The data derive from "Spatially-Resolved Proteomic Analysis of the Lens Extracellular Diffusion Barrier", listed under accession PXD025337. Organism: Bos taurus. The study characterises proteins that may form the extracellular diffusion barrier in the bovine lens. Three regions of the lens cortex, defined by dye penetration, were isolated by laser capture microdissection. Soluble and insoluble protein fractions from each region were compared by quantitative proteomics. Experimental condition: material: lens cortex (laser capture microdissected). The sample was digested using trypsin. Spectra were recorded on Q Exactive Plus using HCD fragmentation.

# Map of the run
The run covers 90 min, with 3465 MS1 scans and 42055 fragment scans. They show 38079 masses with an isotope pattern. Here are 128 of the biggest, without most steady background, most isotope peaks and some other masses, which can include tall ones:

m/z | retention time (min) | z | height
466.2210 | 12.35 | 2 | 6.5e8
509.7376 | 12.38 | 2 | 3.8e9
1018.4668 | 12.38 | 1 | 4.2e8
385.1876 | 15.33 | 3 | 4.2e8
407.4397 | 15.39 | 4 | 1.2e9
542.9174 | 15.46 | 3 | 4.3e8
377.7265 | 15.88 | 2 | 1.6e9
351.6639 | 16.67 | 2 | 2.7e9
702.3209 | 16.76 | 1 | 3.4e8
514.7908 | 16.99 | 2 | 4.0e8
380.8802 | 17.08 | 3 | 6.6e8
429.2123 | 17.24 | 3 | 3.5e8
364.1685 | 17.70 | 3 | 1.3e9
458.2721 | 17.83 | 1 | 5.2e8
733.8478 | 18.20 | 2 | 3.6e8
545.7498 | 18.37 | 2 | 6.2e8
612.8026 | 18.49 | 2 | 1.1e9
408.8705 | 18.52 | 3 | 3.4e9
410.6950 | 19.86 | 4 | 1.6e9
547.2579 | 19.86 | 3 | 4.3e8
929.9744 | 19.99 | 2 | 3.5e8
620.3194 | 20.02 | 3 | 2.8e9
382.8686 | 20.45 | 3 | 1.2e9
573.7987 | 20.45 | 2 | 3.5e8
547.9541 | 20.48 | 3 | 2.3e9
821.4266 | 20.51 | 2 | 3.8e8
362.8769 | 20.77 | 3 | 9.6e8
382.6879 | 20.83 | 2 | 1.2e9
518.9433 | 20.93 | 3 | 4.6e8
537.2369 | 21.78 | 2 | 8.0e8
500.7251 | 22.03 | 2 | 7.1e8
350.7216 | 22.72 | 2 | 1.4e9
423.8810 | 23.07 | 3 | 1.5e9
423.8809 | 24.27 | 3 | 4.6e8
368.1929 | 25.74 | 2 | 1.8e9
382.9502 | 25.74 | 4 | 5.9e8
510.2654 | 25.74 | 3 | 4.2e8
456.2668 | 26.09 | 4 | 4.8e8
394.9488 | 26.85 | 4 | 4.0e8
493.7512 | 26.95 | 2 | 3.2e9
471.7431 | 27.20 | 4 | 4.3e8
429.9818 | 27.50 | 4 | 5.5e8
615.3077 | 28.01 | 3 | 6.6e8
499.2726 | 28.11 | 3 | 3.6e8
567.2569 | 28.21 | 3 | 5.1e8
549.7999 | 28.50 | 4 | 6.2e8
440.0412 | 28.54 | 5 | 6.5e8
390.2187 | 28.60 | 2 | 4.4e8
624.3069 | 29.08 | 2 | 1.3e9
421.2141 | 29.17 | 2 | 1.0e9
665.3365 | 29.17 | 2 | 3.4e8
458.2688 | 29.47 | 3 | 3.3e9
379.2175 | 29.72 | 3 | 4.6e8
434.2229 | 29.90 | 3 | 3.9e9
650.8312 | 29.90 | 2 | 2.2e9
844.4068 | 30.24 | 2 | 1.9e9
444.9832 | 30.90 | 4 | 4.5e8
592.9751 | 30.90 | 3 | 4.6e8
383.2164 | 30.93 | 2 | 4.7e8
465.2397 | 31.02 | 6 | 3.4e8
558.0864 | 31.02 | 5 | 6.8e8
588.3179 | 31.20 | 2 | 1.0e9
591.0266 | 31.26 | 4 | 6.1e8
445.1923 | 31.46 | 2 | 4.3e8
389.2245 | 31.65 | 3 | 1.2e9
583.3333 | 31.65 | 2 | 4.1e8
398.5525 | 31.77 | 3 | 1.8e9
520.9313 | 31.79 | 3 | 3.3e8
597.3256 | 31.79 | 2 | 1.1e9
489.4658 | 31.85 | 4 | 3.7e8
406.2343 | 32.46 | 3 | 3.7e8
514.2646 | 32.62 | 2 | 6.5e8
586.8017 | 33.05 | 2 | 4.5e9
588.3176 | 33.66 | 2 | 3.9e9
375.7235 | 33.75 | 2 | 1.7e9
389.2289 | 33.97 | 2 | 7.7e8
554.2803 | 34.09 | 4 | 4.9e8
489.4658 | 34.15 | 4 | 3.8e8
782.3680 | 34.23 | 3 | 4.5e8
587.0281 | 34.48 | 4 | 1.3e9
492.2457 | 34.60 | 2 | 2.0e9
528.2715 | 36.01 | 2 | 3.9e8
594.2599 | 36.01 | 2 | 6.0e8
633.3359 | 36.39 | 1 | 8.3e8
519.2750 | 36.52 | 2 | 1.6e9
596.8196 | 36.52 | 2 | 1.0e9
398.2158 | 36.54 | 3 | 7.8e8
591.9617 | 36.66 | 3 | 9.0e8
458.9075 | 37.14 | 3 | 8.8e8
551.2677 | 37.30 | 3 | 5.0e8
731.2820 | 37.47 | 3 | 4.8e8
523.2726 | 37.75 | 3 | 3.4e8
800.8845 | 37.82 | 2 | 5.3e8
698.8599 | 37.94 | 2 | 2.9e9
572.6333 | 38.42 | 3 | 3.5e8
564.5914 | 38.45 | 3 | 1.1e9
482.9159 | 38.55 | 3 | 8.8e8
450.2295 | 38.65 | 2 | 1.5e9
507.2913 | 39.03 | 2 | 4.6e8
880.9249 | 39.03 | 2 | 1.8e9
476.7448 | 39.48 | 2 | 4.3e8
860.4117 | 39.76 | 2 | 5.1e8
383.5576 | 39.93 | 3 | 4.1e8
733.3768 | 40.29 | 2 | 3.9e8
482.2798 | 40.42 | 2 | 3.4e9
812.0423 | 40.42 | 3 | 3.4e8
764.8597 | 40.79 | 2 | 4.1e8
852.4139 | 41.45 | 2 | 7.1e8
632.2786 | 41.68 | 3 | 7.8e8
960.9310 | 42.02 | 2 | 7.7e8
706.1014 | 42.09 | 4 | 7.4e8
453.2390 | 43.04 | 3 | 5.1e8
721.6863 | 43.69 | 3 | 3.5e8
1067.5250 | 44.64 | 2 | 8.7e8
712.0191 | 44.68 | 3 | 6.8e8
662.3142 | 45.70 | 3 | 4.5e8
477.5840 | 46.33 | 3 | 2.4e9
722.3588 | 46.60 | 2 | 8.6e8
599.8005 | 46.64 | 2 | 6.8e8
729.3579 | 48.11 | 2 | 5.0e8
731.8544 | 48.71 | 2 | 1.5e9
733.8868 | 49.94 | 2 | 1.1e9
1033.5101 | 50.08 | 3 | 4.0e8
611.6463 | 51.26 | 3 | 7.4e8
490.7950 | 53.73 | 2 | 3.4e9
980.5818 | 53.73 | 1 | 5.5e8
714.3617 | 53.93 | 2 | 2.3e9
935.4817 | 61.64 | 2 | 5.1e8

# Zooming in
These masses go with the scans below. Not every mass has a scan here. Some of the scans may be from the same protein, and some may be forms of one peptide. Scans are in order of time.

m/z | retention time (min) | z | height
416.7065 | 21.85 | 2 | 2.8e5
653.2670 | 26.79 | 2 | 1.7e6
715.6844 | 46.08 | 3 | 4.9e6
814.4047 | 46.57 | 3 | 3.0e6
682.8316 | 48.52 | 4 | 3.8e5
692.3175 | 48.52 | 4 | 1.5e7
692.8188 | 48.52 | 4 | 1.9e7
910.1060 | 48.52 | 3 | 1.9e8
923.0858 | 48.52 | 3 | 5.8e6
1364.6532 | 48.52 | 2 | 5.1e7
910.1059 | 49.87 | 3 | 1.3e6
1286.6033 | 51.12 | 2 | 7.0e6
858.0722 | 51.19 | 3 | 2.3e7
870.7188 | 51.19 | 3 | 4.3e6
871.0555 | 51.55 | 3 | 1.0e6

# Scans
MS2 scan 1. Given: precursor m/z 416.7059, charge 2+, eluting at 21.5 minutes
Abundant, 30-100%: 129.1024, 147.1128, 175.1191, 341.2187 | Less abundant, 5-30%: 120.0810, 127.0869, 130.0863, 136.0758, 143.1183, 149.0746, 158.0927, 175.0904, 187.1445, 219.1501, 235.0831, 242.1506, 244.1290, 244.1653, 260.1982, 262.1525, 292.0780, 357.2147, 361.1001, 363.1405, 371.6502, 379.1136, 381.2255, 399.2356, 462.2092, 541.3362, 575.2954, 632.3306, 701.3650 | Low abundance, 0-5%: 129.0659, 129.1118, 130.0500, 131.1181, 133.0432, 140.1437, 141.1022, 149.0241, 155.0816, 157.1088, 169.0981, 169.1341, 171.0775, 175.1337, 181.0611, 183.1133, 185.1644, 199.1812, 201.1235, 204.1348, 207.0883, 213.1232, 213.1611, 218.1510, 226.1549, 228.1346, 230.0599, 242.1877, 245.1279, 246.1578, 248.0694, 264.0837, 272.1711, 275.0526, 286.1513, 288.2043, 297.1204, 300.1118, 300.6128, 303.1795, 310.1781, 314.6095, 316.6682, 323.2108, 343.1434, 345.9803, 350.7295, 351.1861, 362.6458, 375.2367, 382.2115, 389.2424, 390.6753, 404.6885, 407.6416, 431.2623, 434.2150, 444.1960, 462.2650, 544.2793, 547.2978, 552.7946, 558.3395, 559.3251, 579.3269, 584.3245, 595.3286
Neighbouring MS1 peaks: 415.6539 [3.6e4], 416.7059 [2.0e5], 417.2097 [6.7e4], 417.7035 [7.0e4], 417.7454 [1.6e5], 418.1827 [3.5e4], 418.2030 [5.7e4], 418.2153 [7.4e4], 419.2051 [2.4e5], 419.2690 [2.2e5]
Possible identities:
1. MC[Carbamidomethyl]SIPPK, secure, 99%
Source protein: Calcium regulated heat stable protein 1 (CARHSP1, A0AAA9TBX6)
Assigned peaks:
  147.1128 y1
  244.1653 y2
  341.2187 y3
  541.3362 y5
  701.3650 y6
  351.1861 y6++
  292.0780 b2
  379.1136 b3
  129.1024 y1-H2O
  130.0863 y1-NH3
  226.1549 y2-H2O
  361.1001 b3-H2O
  264.0837 a2
  133.0432 immonium C(cam)

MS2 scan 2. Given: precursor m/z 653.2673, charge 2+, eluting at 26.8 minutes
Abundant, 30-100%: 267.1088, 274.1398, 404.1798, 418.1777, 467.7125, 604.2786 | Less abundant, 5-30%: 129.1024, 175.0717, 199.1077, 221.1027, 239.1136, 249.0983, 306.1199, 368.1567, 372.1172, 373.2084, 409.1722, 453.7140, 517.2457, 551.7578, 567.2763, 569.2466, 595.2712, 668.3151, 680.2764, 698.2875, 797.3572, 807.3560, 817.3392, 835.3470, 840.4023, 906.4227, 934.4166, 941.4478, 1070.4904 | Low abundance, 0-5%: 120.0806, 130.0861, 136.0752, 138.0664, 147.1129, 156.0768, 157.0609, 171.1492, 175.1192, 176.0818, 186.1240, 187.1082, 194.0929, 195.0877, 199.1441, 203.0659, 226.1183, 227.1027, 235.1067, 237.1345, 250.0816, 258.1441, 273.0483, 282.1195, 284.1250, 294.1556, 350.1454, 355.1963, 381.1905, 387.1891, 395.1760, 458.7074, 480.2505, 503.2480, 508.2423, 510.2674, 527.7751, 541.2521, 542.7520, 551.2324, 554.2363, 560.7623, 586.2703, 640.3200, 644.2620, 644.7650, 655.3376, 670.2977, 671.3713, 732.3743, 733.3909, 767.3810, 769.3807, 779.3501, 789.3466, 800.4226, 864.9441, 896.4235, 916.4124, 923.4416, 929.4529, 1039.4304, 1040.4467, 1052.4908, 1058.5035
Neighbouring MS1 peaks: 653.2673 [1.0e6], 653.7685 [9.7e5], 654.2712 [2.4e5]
Possible identities:
1. HETWSGHVVS[Phospho]S, favoured, 80%
2. HETWSGHVVSS[Phospho], outside chance, 20%
Same sequence; the site is what is uncertain.
Source protein: Calcium regulated heat stable protein 1 (CARHSP1, A0AAA9TBX6)
Assigned peaks (top candidate):
  273.0483 y2
  372.1172 y3
  1039.4304 y9
  267.1088 b2
  368.1567 b3
  554.2363 b4
  698.2875 b6
  835.3470 b7
  418.1777 b7++
  934.4166 b8
  467.7125 b8++
  517.2457 b9++
  175.0717 y2-H3PO4
  274.1398 y3-H3PO4
  373.2084 y4-H3PO4
  510.2674 y5-H3PO4
  840.4023 y8-H3PO4
  941.4478 y9-H3PO4
  1070.4904 y10-H3PO4
  249.0983 b2-H2O
  350.1454 b3-H2O
  680.2764 b6-H2O
  817.3392 b7-H2O
  409.1722 b7-H2O++
  916.4124 b8-H2O
  458.7074 b8-H2O++
  508.2423 b9-H2O++
  551.7578 b10-H3PO4++
  239.1136 a2
  670.2977 a6
  807.3560 a7
  906.4227 a8
  604.2786 precursor-H3PO4++
  644.2620 precursor-H2O++
  171.1492 int. VV-CO
  195.0877 int. GH
  199.1441 int. VV
  237.1345 int. HV
  282.1195 int. SGH
  294.1556 int. GHV
  381.1905 int. SGHV

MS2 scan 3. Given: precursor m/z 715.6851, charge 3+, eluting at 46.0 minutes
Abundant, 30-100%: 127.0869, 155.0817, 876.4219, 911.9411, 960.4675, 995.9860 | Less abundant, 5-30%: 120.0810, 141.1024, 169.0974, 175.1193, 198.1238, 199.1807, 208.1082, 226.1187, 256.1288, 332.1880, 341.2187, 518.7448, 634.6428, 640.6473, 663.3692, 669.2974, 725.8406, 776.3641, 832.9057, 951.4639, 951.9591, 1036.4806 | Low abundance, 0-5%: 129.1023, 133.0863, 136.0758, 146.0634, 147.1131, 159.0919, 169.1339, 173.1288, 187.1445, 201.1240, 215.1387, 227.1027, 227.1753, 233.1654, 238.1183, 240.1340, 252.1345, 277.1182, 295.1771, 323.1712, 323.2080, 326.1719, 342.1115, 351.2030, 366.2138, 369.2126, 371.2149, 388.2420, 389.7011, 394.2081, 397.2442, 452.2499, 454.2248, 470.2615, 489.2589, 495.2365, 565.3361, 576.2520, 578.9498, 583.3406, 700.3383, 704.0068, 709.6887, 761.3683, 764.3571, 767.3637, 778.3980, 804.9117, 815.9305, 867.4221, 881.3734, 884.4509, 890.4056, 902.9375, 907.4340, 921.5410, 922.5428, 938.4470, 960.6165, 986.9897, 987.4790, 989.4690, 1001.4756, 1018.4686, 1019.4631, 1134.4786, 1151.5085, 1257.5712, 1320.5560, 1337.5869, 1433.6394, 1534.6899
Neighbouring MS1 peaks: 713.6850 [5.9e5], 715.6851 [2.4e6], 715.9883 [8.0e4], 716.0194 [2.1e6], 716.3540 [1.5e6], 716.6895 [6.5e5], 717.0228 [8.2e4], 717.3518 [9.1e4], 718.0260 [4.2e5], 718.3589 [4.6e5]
Possible identities:
1. GPAPASLTLWDEEDFQGRR, secure, 99%
Source protein: Beta-crystallin A2 (CRYBA2, P26444)
Assigned peaks:
  175.1193 y1
  388.2420 y3
  663.3692 y5
  332.1880 y5++
  778.3980 y6
  389.7011 y6++
  907.4340 y7
  454.2248 y7++
  1036.4806 y8
  518.7448 y8++
  1151.5085 y9
  576.2520 y9++
  1337.5869 y10
  669.2974 y10++
  725.8406 y11++
  776.3641 y12++
  832.9057 y13++
  876.4219 y14++
  911.9411 y15++
  960.4675 y16++
  640.6473 y16+++
  995.9860 y17++
  155.0817 b2
  226.1187 b3
  323.1712 b4
  394.2081 b5
  371.2149 y3-NH3
  761.3683 y6-NH3
  890.4056 y7-NH3
  1018.4686 y8-H2O
  1019.4631 y8-NH3
  1134.4786 y9-NH3
  1320.5560 y10-NH3
  1433.6394 y11-NH3
  1534.6899 y12-NH3
  767.3637 y12-H2O++
  867.4221 y14-H2O++
  902.9375 y15-H2O++
  951.4639 y16-H2O++
  951.9591 y16-NH3++
  987.4790 y17-NH3++
  208.1082 b3-H2O
  127.0869 a2
  198.1238 a3
  295.1771 a4
  366.2138 a5
  141.1024 int. PA-CO
  169.0974 int. PA
  173.1288 int. SL-CO
  187.1445 int. LT-CO
  201.1240 int. SL
  215.1387 int. LT
  238.1183 int. PAS-H2O
  240.1340 int. APA
  256.1288 int. PAS
  369.2126 int. PASL
  470.2615 int. PASLT
  489.2589 int. FQGR
  120.0810 immonium F
  159.0919 immonium W

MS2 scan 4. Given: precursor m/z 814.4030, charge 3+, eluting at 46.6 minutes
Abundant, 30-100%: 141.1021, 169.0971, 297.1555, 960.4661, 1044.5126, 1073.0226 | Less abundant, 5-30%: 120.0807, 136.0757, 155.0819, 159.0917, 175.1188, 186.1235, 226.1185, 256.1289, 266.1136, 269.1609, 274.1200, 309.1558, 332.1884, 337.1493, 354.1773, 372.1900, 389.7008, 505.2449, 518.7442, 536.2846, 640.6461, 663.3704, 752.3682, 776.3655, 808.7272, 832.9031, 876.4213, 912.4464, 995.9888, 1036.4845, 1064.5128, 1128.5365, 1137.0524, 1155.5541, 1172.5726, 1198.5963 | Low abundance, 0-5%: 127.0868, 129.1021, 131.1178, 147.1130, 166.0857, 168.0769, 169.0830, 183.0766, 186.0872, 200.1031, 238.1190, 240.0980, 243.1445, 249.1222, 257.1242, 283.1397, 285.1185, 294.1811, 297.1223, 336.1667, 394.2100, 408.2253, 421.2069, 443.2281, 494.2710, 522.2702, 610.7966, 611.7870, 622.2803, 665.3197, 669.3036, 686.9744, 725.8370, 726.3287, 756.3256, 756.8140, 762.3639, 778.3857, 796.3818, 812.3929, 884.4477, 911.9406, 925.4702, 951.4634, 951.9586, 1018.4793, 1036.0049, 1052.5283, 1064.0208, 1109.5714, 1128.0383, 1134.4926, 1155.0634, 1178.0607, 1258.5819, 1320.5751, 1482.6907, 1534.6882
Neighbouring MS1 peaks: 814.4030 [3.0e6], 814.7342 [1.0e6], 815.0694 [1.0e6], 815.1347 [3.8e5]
Compared with scan 3, the neutral mass is about 296.15 Da heavier. Recurring here: that scan's y10++, y11++, y12++, y13++, y14++, y15++, y16++ and y17++. Shifted by that mass: scan 3's b3 to 522.2702 (b6 here).
Possible identities:
1. PAQGPAPASLTLWDEEDFQGRR, secure, 99%
Source protein: Beta-crystallin A2 (CRYBA2, P26444)
Assigned peaks:
  175.1188 y1
  663.3704 y5
  332.1884 y5++
  389.7008 y6++
  1036.4845 y8
  518.7442 y8++
  669.3036 y10++
  725.8370 y11++
  776.3655 y12++
  832.9031 y13++
  876.4213 y14++
  911.9406 y15++
  960.4661 y16++
  995.9888 y17++
  1044.5126 y18++
  1073.0226 y19++
  1137.0524 y20++
  1172.5726 y21++
  169.0971 b2
  297.1555 b3
  354.1773 b4
  522.2702 b6
  1018.4793 y8-H2O
  1134.4926 y9-NH3
  1320.5751 y10-NH3
  1534.6882 y12-NH3
  951.4634 y16-H2O++
  951.9586 y16-NH3++
  1036.0049 y18-NH3++
  1064.0208 y19-H2O++
  1064.5128 y19-NH3++
  1128.0383 y20-H2O++
  1128.5365 y20-NH3++
  336.1667 b4-H2O
  337.1493 b4-NH3
  505.2449 b6-NH3
  141.1021 a2
  269.1609 a3
  494.2710 a6
  808.7272 precursor-NH3+++
  127.0868 int. GP-CO
  155.0819 int. GP
  186.0872 int. QG
  200.1031 int. AQ
  226.1185 int. GPA
  238.1190 int. PAS-H2O
  256.1289 int. PAS
  257.1242 int. AQG
  283.1397 int. QGP
  120.0807 immonium F
  159.0917 immonium W
  912.4464 y15++ M+1

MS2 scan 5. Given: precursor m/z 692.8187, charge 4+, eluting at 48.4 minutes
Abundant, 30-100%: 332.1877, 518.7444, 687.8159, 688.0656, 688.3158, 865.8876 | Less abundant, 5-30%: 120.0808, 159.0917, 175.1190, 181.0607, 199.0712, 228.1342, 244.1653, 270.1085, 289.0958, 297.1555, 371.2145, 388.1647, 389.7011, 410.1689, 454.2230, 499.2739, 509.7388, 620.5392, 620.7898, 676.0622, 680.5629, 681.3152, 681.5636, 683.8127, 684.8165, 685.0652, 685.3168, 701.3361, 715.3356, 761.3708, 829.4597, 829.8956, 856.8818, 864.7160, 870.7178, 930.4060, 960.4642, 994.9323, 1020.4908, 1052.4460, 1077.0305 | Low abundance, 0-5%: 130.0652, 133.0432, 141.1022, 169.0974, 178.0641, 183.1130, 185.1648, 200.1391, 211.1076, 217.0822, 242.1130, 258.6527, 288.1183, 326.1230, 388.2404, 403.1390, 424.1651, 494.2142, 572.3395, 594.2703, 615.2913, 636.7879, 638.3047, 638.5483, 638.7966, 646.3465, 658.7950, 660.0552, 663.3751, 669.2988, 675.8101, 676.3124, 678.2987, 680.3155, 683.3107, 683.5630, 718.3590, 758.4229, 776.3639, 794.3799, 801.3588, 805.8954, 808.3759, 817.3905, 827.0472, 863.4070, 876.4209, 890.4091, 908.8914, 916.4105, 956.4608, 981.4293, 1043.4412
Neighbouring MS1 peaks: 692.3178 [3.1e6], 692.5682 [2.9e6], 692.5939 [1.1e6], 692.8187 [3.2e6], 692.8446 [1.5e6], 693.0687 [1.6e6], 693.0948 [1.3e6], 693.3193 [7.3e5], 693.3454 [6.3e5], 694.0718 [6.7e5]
Possible identities:
1. S[Phospho]SAPAQGPAPASLTLWDEEDFQGRR with an M+2 precursor, uncertain, 55%
2. SS[Phospho]APAQGPAPASLTLWDEEDFQGRR with an M+2 precursor, outside chance, 35%
3. other, outside chance, 10%
Same sequence; the site is what is uncertain.
Source protein: Beta-crystallin A2 (CRYBA2, P26444)
Assigned peaks (top candidate):
  175.1190 y1
  388.2404 y3
  258.6527 y4++
  663.3751 y5
  332.1877 y5++
  389.7011 y6++
  454.2230 y7++
  518.7444 y8++
  669.2988 y10++
  776.3639 y12++
  876.4209 y14++
  960.4642 y16++
  371.2145 y3-NH3
  499.2739 y4-NH3
  646.3465 y5-NH3
  761.3708 y6-NH3
  890.4091 y7-NH3
  509.7388 y8-H2O++
  687.8159 precursor-H2O++++
  688.0656 precursor-NH3++++
  141.1022 int. AP-CO
  169.0974 int. AP
  297.1555 int. PAQ
  120.0808 immonium F
  159.0917 immonium W
  688.3158 precursor-NH3++++ M+1

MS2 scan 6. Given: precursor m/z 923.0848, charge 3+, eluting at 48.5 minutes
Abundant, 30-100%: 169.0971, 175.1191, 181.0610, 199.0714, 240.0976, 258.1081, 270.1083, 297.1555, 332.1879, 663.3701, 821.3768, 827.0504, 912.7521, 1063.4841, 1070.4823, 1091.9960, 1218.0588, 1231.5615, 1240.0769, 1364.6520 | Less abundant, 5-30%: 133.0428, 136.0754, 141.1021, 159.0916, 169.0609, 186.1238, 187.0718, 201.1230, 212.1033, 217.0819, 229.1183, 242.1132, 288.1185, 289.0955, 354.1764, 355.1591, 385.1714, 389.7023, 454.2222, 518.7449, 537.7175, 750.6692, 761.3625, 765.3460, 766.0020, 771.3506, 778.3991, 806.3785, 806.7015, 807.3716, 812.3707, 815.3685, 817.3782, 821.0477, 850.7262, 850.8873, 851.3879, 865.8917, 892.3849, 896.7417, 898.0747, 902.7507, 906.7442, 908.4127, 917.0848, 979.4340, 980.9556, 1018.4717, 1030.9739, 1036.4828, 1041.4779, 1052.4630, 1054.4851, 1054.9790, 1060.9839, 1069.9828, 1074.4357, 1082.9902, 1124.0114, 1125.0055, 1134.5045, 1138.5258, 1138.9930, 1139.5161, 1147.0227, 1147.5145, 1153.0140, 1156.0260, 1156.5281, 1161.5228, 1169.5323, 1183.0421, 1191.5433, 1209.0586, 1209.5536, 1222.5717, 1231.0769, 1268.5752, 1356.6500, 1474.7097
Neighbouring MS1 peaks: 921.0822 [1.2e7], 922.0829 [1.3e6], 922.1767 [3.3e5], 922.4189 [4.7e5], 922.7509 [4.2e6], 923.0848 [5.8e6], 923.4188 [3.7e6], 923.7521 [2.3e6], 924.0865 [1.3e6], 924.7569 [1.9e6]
Possible identities:
1. S[Phospho]SAPAQ[Deamidated]GPAPASLTLWDEEDFQGRR, outside chance, 20%
2. SS[Phospho]APAQGPAPASLTLWDEEDFQGRR with an M+1 precursor, outside chance, 5%
3. SSAPAQGPAPASLT[Phospho]LWDEEDFQGRR with an M+1 precursor, outside chance, 5%
4. other, favoured, 70%
Source protein: Beta-crystallin A2 (CRYBA2, P26444), if the peptide is right
Assigned peaks (top candidate):
  175.1191 y1
  663.3701 y5
  332.1879 y5++
  778.3991 y6
  389.7023 y6++
  454.2222 y7++
  1036.4828 y8
  518.7449 y8++
  1018.4717 y8-H2O
  917.0848 precursor-H2O+++
  159.0916 immonium W

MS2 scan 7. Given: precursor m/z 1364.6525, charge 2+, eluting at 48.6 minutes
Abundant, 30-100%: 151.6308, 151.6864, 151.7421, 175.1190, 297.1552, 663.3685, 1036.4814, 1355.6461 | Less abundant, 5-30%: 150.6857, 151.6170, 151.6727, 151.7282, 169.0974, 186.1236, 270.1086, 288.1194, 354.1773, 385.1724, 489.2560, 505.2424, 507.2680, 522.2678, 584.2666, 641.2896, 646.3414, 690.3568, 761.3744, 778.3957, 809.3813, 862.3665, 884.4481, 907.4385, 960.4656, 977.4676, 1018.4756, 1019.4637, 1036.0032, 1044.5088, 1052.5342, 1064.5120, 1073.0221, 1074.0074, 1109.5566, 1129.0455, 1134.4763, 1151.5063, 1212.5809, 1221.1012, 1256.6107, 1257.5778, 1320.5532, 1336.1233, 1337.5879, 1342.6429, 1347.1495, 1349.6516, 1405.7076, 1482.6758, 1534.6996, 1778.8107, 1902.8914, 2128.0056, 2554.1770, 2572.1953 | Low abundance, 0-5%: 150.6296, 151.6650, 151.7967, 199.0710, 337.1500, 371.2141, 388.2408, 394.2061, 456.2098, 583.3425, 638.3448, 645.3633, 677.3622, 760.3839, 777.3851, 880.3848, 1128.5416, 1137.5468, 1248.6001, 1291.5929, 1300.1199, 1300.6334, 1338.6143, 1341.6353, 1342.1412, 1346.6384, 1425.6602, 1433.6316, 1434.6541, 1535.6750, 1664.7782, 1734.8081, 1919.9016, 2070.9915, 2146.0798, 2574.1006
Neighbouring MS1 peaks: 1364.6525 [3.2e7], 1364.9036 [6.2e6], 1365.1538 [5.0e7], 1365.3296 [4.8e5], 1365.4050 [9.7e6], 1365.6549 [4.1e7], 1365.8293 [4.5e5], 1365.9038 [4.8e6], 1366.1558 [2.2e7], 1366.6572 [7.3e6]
Relative to scan 4, the neutral mass is about 287.10 Da heavier. Recurring here: scan 4's y1, y5, y8, y16++, y18++ and y19++. Shifted by that mass: that scan's b2 to 456.2098 (b5 here), b3 to 584.2666 (b6 here), b4 to 641.2896 (b7 here), b6 to 809.3813 (b9 here).
Possible identities:
1. [Acetyl]-SSAPAQGPAPASLTLWDEEDFQGRR, secure, 99%
Source protein: Beta-crystallin A2 (CRYBA2, P26444)
Assigned peaks:
  175.1190 y1
  388.2408 y3
  663.3685 y5
  778.3957 y6
  907.4385 y7
  1036.4814 y8
  1151.5063 y9
  1337.5879 y10
  960.4656 y16++
  1044.5088 y18++
  1073.0221 y19++
  1221.1012 y22++
  1256.6107 y23++
  1300.1199 y24++
  288.1194 b3
  385.1724 b4
  456.2098 b5
  584.2666 b6
  641.2896 b7
  809.3813 b9
  977.4676 b11
  2554.1770 b24
  371.2141 y3-NH3
  646.3414 y5-NH3
  760.3839 y6-H2O
  761.3744 y6-NH3
  1018.4756 y8-H2O
  1019.4637 y8-NH3
  1134.4763 y9-NH3
  1320.5532 y10-NH3
  1433.6316 y11-NH3
  1534.6996 y12-NH3
  1734.8081 y14-NH3
  1902.8914 y16-NH3
  2070.9915 y18-NH3
  1036.0032 y18-NH3++
  2128.0056 y19-NH3
  1128.5416 y20-NH3++
  1212.5809 y22-NH3++
  199.0710 b2-H2O
  270.1086 b3-H2O
  1355.6461 precursor-H2O++
  169.0974 int. AP
  297.1552 int. PAQ
  354.1773 int. PAQG
  489.2560 int. FQGR
  522.2678 int. PAQGPA
  583.3425 int. PASLTL
  1129.0455 y20-NH3++ M+1

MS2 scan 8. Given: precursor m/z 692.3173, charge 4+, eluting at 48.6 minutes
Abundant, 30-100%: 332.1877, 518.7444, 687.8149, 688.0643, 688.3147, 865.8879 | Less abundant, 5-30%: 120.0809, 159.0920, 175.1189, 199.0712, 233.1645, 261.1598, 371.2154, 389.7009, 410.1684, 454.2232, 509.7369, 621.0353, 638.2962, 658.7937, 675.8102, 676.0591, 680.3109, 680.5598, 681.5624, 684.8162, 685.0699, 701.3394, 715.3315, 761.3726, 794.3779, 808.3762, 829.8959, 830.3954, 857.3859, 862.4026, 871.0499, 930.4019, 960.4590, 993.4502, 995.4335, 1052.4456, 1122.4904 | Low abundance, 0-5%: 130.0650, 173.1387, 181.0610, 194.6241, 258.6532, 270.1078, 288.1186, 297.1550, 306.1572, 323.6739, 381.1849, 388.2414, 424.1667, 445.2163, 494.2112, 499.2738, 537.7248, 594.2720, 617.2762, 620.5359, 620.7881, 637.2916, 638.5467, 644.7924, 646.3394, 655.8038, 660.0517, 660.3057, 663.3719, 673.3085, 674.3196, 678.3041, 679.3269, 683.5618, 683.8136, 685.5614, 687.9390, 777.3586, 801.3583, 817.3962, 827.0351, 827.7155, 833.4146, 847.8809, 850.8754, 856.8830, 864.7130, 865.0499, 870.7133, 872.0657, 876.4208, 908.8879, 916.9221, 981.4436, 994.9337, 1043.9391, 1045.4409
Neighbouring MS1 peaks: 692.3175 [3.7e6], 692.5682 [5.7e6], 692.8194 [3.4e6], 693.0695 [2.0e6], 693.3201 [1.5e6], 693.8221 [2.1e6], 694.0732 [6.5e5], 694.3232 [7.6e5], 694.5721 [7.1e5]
Compared with scan 7, the neutral mass is about 37.95 Da heavier. The peaks in common include scan 7's y1, y3, y5 and y16++.
Possible identities:
1. S[Phospho]SAPAQGPAPASLTLWDEEDFQGRR, uncertain, 60%
2. SS[Phospho]APAQGPAPASLTLWDEEDFQGRR, outside chance, 25%
Same sequence; the site is what is uncertain.
Source protein: Beta-crystallin A2 (CRYBA2, P26444)
Assigned peaks (top candidate):
  175.1189 y1
  388.2414 y3
  194.6241 y3++
  258.6532 y4++
  663.3719 y5
  332.1877 y5++
  389.7009 y6++
  454.2232 y7++
  518.7444 y8++
  876.4208 y14++
  960.4590 y16++
  371.2154 y3-NH3
  499.2738 y4-NH3
  646.3394 y5-NH3
  323.6739 y5-NH3++
  761.3726 y6-NH3
  381.1849 y6-NH3++
  445.2163 y7-H2O++
  509.7369 y8-H2O++
  687.8149 precursor-H2O++++
  688.0643 precursor-NH3++++
  297.1550 int. PAQ
  120.0809 immonium F
  159.0920 immonium W
  688.3147 precursor-NH3++++ M+1

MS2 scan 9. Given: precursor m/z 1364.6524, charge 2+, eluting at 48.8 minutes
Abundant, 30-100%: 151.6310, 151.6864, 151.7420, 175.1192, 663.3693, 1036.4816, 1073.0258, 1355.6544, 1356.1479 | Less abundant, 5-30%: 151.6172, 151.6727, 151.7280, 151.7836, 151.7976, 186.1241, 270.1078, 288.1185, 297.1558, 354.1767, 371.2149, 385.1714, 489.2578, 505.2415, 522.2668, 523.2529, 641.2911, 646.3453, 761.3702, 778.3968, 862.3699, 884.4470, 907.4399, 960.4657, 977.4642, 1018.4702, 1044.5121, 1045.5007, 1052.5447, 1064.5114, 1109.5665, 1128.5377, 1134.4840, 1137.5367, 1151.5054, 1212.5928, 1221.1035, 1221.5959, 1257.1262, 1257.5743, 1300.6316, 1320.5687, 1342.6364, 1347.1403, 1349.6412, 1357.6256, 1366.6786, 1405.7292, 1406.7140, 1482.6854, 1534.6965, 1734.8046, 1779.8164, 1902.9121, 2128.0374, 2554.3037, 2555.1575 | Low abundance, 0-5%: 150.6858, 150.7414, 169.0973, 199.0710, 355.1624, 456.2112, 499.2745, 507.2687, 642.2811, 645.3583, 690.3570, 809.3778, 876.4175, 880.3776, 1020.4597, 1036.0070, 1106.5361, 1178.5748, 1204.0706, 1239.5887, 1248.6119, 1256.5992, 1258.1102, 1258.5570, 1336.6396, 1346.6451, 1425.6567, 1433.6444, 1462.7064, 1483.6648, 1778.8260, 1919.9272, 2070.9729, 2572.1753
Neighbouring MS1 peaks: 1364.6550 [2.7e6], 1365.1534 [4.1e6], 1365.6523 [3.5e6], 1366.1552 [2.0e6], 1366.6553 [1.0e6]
The same precursor as scan 7 and at about the same time. Recurring here: that scan's y7, y8, y9, y16++, y18++, y19++, y22++ and y23++.
Possible identities:
1. [Acetyl]-SSAPAQGPAPASLTLWDEEDFQGRR, secure, 99%
Source protein: Beta-crystallin A2 (CRYBA2, P26444)
Assigned peaks:
  175.1192 y1
  663.3693 y5
  778.3968 y6
  907.4399 y7
  1036.4816 y8
  1151.5054 y9
  876.4175 y14++
  1919.9272 y16
  960.4657 y16++
  1044.5121 y18++
  1073.0258 y19++
  1221.1035 y22++
  1256.5992 y23++
  288.1185 b3
  385.1714 b4
  456.2112 b5
  641.2911 b7
  809.3778 b9
  977.4642 b11
  1064.5114 b12
  371.2149 y3-NH3
  499.2745 y4-NH3
  646.3453 y5-NH3
  761.3702 y6-NH3
  1018.4702 y8-H2O
  1134.4840 y9-NH3
  1320.5687 y10-NH3
  1433.6444 y11-NH3
  1534.6965 y12-NH3
  1734.8046 y14-NH3
  1902.9121 y16-NH3
  2070.9729 y18-NH3
  1036.0070 y18-NH3++
  2128.0374 y19-NH3
  1128.5377 y20-NH3++
  1212.5928 y22-NH3++
  199.0710 b2-H2O
  270.1078 b3-H2O
  1355.6544 precursor-H2O++
  1356.1479 precursor-NH3++
  169.0973 int. AP
  297.1558 int. PAQ
  354.1767 int. PAQG
  489.2578 int. FQGR
  522.2668 int. PAQGPA
  1221.5959 y22++ M+1

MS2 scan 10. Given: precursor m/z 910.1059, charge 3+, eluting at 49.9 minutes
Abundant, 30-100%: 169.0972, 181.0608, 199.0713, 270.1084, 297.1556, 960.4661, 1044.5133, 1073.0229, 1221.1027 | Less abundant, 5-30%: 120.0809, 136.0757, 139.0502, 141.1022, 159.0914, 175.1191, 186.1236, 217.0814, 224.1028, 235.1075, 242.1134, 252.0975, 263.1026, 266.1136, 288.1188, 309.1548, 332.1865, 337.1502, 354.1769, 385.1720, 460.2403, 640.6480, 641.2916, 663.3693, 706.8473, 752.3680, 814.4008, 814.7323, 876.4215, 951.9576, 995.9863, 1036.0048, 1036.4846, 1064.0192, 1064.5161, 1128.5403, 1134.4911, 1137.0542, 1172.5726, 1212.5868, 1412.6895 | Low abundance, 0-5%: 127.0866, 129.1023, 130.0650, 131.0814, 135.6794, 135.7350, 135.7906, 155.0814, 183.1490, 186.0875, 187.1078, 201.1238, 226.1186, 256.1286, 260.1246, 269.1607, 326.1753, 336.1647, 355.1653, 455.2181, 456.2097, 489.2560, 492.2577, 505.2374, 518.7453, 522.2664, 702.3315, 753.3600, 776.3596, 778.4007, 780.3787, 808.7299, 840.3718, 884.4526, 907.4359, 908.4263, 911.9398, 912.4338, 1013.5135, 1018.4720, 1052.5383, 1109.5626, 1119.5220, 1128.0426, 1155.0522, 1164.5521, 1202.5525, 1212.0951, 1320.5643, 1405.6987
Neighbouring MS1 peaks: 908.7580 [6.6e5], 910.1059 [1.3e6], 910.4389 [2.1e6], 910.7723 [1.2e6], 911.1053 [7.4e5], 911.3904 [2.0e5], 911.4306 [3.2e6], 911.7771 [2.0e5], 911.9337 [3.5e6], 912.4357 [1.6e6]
Same neutral mass as scan 7, in a different charge state. The peaks in common include that scan's y5, y6, y7, y8, y16++, y18++, y19++ and y22++.
Possible identities:
1. [Acetyl]-SSAPAQGPAPASLTLWDEEDFQGRR, secure, 99%
Source protein: Beta-crystallin A2 (CRYBA2, P26444)
Assigned peaks:
  175.1191 y1
  663.3693 y5
  332.1865 y5++
  778.4007 y6
  907.4359 y7
  1036.4846 y8
  518.7453 y8++
  776.3596 y12++
  876.4215 y14++
  911.9398 y15++
  960.4661 y16++
  995.9863 y17++
  1044.5133 y18++
  1073.0229 y19++
  1137.0542 y20++
  1172.5726 y21++
  1221.1027 y22++
  814.4008 y22+++
  217.0814 b2
  288.1188 b3
  385.1720 b4
  456.2097 b5
  641.2916 b7
  1018.4720 y8-H2O
  1134.4911 y9-NH3
  1320.5643 y10-NH3
  951.9576 y16-NH3++
  1036.0048 y18-NH3++
  1064.0192 y19-H2O++
  1128.0426 y20-H2O++
  1128.5403 y20-NH3++
  1212.0951 y22-H2O++
  1212.5868 y22-NH3++
  199.0713 b2-H2O
  270.1084 b3-H2O
  260.1246 a3
  127.0866 int. GP-CO
  141.1022 int. AP-CO
  155.0814 int. GP
  169.0972 int. AP
  186.0875 int. QG
  201.1238 int. SL
  226.1186 int. GPA
  235.1075 int. DF-CO
  256.1286 int. SAP
  263.1026 int. DF
  297.1556 int. PAQ
  354.1769 int. PAQG
  489.2560 int. FQGR
  522.2664 int. PAQGPA
  120.0809 immonium F
  159.0914 immonium W
  814.7323 y22+++ M+1
  912.4338 y15++ M+1
  1064.5161 y19-H2O++ M+1

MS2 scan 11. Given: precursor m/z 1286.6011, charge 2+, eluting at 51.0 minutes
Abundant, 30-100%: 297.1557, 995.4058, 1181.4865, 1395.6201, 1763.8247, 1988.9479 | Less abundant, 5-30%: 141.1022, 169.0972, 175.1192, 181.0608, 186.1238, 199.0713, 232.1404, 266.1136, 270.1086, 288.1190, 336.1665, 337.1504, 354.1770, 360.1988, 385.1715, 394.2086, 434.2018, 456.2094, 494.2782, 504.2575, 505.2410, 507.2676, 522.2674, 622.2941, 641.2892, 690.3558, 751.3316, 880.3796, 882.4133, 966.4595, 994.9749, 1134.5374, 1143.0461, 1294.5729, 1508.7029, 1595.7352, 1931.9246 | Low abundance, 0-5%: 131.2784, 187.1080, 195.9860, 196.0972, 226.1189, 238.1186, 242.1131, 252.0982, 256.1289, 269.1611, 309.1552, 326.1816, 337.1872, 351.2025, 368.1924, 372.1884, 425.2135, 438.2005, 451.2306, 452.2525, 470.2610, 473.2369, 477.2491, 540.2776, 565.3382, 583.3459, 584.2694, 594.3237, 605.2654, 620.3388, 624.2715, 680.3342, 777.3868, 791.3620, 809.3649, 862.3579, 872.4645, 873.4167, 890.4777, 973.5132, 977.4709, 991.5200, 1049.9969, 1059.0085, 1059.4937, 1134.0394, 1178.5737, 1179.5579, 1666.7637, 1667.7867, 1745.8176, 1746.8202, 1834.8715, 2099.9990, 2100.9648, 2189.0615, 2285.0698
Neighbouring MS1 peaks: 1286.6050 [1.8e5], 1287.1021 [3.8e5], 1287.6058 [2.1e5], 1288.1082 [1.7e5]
Against scan 9, this peptide measures about 156.10 Da lighter. Shared peaks include scan 9's b3, b4, b5, b7, b11 and y1. Moved by the same mass: scan 9's y5 to 507.2676 (y4 here), y6 to 622.2941 (y5 here), y7 to 751.3316 (y6 here), y8 to 880.3796 (y7 here), y9 to 995.4058 (y8 here).
Possible identities:
1. [Acetyl]-SSAPAQGPAPASLTLWDEEDFQGR, secure, 99%
Source protein: Beta-crystallin A2 (CRYBA2, P26444)
Assigned peaks:
  175.1192 y1
  232.1404 y2
  360.1988 y3
  507.2676 y4
  622.2941 y5
  751.3316 y6
  880.3796 y7
  995.4058 y8
  1181.4865 y9
  1294.5729 y10
  1395.6201 y11
  1508.7029 y12
  1595.7352 y13
  1666.7637 y14
  1763.8247 y15
  882.4133 y15++
  1834.8715 y16
  1931.9246 y17
  966.4595 y17++
  1988.9479 y18
  994.9749 y18++
  1059.0085 y19++
  2285.0698 y21
  1143.0461 y21++
  1178.5737 y22++
  288.1190 b3
  385.1715 b4
  456.2094 b5
  584.2694 b6
  641.2892 b7
  977.4709 b11
  605.2654 y5-NH3
  1745.8176 y15-H2O
  873.4167 y15-H2O++
  1049.9969 y19-H2O++
  1134.0394 y21-H2O++
  1134.5374 y21-NH3++
  199.0713 b2-H2O
  270.1086 b3-H2O
  438.2005 b5-H2O
  791.3620 b9-H2O
  141.1022 int. AP-CO
  169.0972 int. AP
  226.1189 int. GPA
  238.1186 int. SAP-H2O
  256.1289 int. SAP
  297.1557 int. PAQ
  337.1872 int. PAPA
  354.1770 int. PAQG
  368.1924 int. APAQ
  451.2306 int. PAQGP
  470.2610 int. PASLT
  522.2674 int. PAQGPA
  583.3459 int. PASLTL
  1746.8202 y15-H2O M+1

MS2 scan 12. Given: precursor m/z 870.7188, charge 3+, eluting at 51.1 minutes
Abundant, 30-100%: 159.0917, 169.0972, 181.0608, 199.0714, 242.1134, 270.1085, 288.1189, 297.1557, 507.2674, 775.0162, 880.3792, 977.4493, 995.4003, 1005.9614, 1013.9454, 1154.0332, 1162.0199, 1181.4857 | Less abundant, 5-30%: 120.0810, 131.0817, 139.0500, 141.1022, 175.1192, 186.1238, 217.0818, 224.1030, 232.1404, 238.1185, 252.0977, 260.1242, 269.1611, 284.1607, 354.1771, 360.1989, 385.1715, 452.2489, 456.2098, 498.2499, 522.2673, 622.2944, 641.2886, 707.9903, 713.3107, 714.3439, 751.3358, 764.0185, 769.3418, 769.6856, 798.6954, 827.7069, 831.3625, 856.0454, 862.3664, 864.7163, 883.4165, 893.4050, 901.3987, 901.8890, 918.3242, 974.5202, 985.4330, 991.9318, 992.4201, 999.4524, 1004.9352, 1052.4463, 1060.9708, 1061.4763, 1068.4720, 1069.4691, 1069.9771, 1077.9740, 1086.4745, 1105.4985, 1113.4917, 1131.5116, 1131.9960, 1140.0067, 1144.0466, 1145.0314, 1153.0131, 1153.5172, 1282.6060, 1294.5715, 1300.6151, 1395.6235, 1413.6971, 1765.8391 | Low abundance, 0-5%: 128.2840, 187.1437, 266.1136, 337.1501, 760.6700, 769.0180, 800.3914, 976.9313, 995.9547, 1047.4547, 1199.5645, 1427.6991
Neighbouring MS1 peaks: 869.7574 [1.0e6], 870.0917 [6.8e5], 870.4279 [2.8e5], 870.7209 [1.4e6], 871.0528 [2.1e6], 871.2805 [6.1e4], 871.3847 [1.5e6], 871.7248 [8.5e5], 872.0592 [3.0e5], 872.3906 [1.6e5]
Possible identities:
1. S[Phospho]SAPAQGPAPASLTLWDEEDFQGR, uncertain, 40%
2. SS[Phospho]APAQGPAPASLTLWDEEDFQGR, outside chance, 35%
3. SSAPAQGPAPAS[Phospho]LTLWDEEDFQGR, outside chance, 15%
Same sequence; the site is what is uncertain.
Source protein: Beta-crystallin A2 (CRYBA2, P26444)
Assigned peaks (top candidate):
  175.1192 y1
  232.1404 y2
  360.1989 y3
  507.2674 y4
  622.2944 y5
  751.3358 y6
  880.3792 y7
  995.4003 y8
  1181.4857 y9
  1294.5715 y10
  1395.6235 y11
  862.3664 y7-H2O
  864.7163 precursor-H2O+++
  297.1557 int. PAQ
  354.1771 int. PAQG
  522.2673 int. PAQGPA
  120.0810 immonium F
  159.0917 immonium W

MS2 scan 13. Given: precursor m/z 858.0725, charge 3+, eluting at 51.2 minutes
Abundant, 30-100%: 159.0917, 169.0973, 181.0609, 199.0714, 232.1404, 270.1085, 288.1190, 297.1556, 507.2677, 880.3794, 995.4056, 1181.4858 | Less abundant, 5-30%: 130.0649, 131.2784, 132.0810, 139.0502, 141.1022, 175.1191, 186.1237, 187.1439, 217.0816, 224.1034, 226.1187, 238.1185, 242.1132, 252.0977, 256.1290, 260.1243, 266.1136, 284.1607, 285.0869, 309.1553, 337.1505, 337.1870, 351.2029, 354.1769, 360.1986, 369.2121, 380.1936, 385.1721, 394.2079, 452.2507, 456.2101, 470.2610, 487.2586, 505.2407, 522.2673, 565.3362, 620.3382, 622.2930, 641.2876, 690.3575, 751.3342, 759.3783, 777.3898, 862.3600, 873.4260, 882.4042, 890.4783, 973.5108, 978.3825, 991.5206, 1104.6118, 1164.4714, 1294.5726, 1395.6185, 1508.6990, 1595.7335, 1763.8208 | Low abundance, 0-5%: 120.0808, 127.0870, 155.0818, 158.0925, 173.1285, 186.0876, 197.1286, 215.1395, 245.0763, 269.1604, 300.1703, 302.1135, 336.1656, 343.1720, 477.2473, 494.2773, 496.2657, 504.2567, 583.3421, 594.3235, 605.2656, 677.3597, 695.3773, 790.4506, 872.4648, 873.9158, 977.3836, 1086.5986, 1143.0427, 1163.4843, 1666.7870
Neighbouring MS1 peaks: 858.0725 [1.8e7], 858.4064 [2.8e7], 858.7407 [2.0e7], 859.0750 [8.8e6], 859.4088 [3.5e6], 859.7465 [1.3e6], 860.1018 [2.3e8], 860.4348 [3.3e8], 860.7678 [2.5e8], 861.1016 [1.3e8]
The same neutral mass as scan 11, at another charge and at about the same time. The peaks in common include scan 11's y8, y9, y10, y11, y12, y13, y15 and y21++.
Possible identities:
1. [Acetyl]-SSAPAQGPAPASLTLWDEEDFQGR, secure, 99%
Source protein: Beta-crystallin A2 (CRYBA2, P26444)
Assigned peaks:
  175.1191 y1
  232.1404 y2
  360.1986 y3
  507.2677 y4
  622.2930 y5
  751.3342 y6
  880.3794 y7
  995.4056 y8
  1181.4858 y9
  1294.5726 y10
  1395.6185 y11
  1508.6990 y12
  1595.7335 y13
  1763.8208 y15
  1143.0427 y21++
  217.0816 b2
  288.1190 b3
  385.1721 b4
  456.2101 b5
  641.2876 b7
  158.0925 y1-NH3
  343.1720 y3-NH3
  605.2656 y5-NH3
  978.3825 y8-NH3
  1163.4843 y9-H2O
  199.0714 b2-H2O
  270.1085 b3-H2O
  260.1243 a3
  127.0870 int. GP-CO
  141.1022 int. AP-CO
  155.0818 int. GP
  169.0973 int. AP
  186.0876 int. QG
  187.1439 int. LT-CO
  197.1286 int. LT-H2O
  215.1395 int. LT
  226.1187 int. GPA
  238.1185 int. SAP-H2O
  245.0763 int. DE
  256.1290 int. SAP
  297.1556 int. PAQ
  300.1703 int. LW
  302.1135 int. WD
  337.1870 int. PAPA
  354.1769 int. PAQG
  369.2121 int. PASL
  470.2610 int. PASLT
  522.2673 int. PAQGPA
  583.3421 int. PASLTL
  120.0808 immonium F
  159.0917 immonium W

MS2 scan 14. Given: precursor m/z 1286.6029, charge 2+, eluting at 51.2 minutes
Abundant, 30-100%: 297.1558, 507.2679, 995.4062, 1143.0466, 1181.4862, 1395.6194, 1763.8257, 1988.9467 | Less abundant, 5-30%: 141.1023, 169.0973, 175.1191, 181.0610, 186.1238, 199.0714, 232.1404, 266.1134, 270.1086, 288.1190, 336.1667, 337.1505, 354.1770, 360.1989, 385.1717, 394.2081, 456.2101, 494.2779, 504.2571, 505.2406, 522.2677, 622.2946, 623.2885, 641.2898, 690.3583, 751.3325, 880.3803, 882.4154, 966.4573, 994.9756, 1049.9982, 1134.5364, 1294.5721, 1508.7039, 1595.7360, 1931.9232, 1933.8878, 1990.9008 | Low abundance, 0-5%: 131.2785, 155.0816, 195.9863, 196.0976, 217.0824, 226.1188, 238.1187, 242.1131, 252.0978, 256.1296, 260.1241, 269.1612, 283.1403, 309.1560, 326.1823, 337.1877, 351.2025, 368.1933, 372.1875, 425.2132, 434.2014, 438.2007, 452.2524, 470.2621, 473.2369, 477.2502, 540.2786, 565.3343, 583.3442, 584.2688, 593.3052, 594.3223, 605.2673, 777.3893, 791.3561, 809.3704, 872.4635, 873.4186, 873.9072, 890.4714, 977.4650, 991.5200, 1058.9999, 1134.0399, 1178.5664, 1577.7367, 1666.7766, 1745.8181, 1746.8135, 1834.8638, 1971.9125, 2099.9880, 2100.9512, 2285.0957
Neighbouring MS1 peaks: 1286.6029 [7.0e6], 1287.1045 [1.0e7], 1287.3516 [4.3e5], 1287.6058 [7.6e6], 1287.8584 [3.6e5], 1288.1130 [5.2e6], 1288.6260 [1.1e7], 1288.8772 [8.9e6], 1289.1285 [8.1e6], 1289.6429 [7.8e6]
The same precursor as scan 11 and at about the same time. Shared peaks include that scan's y17, y17++, y18, y18++, y19++, y21, y21++ and y22++.
Possible identities:
1. [Acetyl]-SSAPAQGPAPASLTLWDEEDFQGR, secure, 99%
Source protein: Beta-crystallin A2 (CRYBA2, P26444)
Assigned peaks:
  175.1191 y1
  232.1404 y2
  360.1989 y3
  507.2679 y4
  622.2946 y5
  751.3325 y6
  880.3803 y7
  995.4062 y8
  1181.4862 y9
  1294.5721 y10
  1395.6194 y11
  1508.7039 y12
  1595.7360 y13
  1666.7766 y14
  1763.8257 y15
  882.4154 y15++
  1834.8638 y16
  1931.9232 y17
  966.4573 y17++
  1988.9467 y18
  994.9756 y18++
  1058.9999 y19++
  2285.0957 y21
  1143.0466 y21++
  1178.5664 y22++
  217.0824 b2
  288.1190 b3
  385.1717 b4
  456.2101 b5
  584.2688 b6
  641.2898 b7
  977.4650 b11
  605.2673 y5-NH3
  1577.7367 y13-H2O
  1745.8181 y15-H2O
  1746.8135 y15-NH3
  873.4186 y15-H2O++
  873.9072 y15-NH3++
  1971.9125 y18-NH3
  1049.9982 y19-H2O++
  1134.0399 y21-H2O++
  1134.5364 y21-NH3++
  199.0714 b2-H2O
  270.1086 b3-H2O
  438.2007 b5-H2O
  1933.8878 b19-NH3
  260.1241 a3
  141.1023 int. AP-CO
  155.0816 int. GP
  169.0973 int. AP
  226.1188 int. GPA
  238.1187 int. SAP-H2O
  256.1296 int. SAP
  283.1403 int. QGP
  297.1558 int. PAQ
  337.1877 int. PAPA
  354.1770 int. PAQG
  368.1933 int. APAQ
  470.2621 int. PASLT
  522.2677 int. PAQGPA
  583.3442 int. PASLTL

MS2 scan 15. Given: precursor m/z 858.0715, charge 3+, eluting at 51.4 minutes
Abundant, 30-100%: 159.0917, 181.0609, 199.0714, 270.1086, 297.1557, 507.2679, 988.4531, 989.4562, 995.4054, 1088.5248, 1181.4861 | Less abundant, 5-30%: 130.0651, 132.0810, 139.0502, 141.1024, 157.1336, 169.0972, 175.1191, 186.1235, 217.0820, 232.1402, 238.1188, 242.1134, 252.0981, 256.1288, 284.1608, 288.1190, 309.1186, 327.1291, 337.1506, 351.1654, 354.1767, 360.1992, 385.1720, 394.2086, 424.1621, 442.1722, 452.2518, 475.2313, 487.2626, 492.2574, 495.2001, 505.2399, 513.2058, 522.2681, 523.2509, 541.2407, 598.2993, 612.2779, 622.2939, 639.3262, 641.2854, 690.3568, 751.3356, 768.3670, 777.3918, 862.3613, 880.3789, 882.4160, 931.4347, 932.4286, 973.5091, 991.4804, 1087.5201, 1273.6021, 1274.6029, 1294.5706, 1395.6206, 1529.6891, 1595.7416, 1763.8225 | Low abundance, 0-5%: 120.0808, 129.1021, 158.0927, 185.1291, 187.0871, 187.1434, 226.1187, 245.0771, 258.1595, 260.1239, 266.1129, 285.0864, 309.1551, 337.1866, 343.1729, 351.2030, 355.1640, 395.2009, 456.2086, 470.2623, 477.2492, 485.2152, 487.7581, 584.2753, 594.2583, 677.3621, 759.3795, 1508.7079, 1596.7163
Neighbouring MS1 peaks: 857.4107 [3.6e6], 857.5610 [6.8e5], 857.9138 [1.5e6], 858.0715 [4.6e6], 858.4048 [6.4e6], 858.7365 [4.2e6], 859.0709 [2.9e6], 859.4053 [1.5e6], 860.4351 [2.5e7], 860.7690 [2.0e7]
Same neutral mass as scan 14, at another charge and at about the same time. Shared peaks include that scan's y8, y9, y10, y11, y12, y13, y15 and y15++.
Possible identities:
1. [Acetyl]-SSAPAQGPAPASLTLWDEEDFQGR, secure, 99%
Source protein: Beta-crystallin A2 (CRYBA2, P26444)
Assigned peaks:
  175.1191 y1
  232.1402 y2
  360.1992 y3
  507.2679 y4
  622.2939 y5
  751.3356 y6
  880.3789 y7
  995.4054 y8
  1181.4861 y9
  1294.5706 y10
  1395.6206 y11
  1508.7079 y12
  1595.7416 y13
  1763.8225 y15
  882.4160 y15++
  217.0820 b2
  288.1190 b3
  385.1720 b4
  456.2086 b5
  641.2854 b7
  158.0927 y1-NH3
  343.1729 y3-NH3
  862.3613 y7-H2O
  199.0714 b2-H2O
  270.1086 b3-H2O
  260.1239 a3
  226.1187 int. GPA
  238.1188 int. SAP-H2O
  256.1288 int. SAP
  297.1557 int. PAQ
  337.1866 int. PAPA
  354.1767 int. PAQG
  470.2623 int. PASLT
  522.2681 int. PAQGPA
  120.0808 immonium F
  159.0917 immonium W

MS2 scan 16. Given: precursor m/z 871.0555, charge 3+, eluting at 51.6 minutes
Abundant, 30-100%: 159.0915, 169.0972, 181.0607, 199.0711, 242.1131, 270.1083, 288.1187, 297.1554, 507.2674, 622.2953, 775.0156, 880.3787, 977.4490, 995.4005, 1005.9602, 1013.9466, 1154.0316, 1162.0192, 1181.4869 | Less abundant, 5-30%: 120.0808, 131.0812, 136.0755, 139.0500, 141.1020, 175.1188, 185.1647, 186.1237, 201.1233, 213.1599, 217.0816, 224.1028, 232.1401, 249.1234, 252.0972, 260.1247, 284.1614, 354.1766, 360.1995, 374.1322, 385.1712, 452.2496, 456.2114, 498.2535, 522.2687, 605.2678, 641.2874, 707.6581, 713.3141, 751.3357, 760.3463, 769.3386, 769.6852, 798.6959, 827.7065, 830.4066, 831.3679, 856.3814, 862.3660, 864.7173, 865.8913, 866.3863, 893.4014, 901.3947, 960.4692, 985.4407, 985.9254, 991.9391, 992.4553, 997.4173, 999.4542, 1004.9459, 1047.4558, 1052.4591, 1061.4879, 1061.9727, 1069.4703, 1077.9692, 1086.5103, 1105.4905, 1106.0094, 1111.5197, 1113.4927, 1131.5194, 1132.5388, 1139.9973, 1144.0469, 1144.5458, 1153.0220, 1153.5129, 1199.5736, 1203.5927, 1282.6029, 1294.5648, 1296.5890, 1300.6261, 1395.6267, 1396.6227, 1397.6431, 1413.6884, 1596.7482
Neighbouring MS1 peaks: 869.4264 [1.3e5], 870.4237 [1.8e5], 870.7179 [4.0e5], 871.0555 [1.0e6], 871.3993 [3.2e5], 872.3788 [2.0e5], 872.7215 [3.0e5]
Possible identities:
1. SS[Phospho]APAQGPAPASLTLWDEEDFQGR with an M+1 precursor, uncertain, 45%
2. S[Phospho]SAPAQGPAPASLTLWDEEDFQGR with an M+1 precursor, outside chance, 35%
3. SSAPAQGPAPAS[Phospho]LTLWDEEDFQGR with an M+1 precursor, outside chance, 10%
4. other, outside chance, 10%
Same sequence; the site is what is uncertain.
Source protein: Beta-crystallin A2 (CRYBA2, P26444)
Assigned peaks (top candidate):
  175.1188 y1
  232.1401 y2
  360.1995 y3
  507.2674 y4
  622.2953 y5
  751.3357 y6
  880.3787 y7
  995.4005 y8
  1181.4869 y9
  1294.5648 y10
  1395.6267 y11
  605.2678 y5-NH3
  862.3660 y7-H2O
  997.4173 b11-H2O
  864.7173 precursor-H2O+++
  297.1554 int. PAQ
  354.1766 int. PAQG
  522.2687 int. PAQGPA
  120.0808 immonium F
  159.0915 immonium W
  1396.6227 y11 M+1

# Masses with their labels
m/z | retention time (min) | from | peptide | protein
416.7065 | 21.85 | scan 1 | MC[Carbamidomethyl]SIPPK | CARHSP1
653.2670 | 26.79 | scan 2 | HETWSGHVVS[Phospho]S (site uncertain) | CARHSP1
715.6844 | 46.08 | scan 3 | GPAPASLTLWDEEDFQGRR | CRYBA2
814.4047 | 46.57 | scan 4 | PAQGPAPASLTLWDEEDFQGRR | CRYBA2
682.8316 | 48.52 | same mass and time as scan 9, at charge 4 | [Acetyl]-SSAPAQGPAPASLTLWDEEDFQGRR | CRYBA2
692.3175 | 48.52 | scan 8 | S[Phospho]SAPAQGPAPASLTLWDEEDFQGRR (site uncertain) | CRYBA2
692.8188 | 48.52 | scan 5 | S[Phospho]SAPAQGPAPASLTLWDEEDFQGRR with an M+2 precursor (site uncertain) | CRYBA2
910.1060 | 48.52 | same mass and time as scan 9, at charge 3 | [Acetyl]-SSAPAQGPAPASLTLWDEEDFQGRR | CRYBA2
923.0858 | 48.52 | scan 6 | S[Phospho]SAPAQ[Deamidated]GPAPASLTLWDEEDFQGRR (only a guess) | CRYBA2, if the peptide is right
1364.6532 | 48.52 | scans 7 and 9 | [Acetyl]-SSAPAQGPAPASLTLWDEEDFQGRR | CRYBA2
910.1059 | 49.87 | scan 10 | [Acetyl]-SSAPAQGPAPASLTLWDEEDFQGRR | CRYBA2
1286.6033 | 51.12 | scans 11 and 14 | [Acetyl]-SSAPAQGPAPASLTLWDEEDFQGR | CRYBA2
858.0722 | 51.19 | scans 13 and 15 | [Acetyl]-SSAPAQGPAPASLTLWDEEDFQGR | CRYBA2
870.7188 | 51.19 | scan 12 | S[Phospho]SAPAQGPAPASLTLWDEEDFQGR (site uncertain) | CRYBA2
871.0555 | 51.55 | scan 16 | SS[Phospho]APAQGPAPASLTLWDEEDFQGR with an M+1 precursor (site uncertain) | CRYBA2

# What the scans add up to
- Scans 1 and 2: 2 peptides of Calcium regulated heat stable protein 1 (CARHSP1, A0AAA9TBX6). These scans cover residues 128-134 and 154-164 of its 164 residues.
- Scans 3, 4, 5, 7, 8, 9, 10, 11, 12, 13, 14, 15 and 16: 4 peptides of Beta-crystallin A2 (CRYBA2, P26444). These scans cover residues 2-26 of its 197 residues. Scan 6 may belong here too.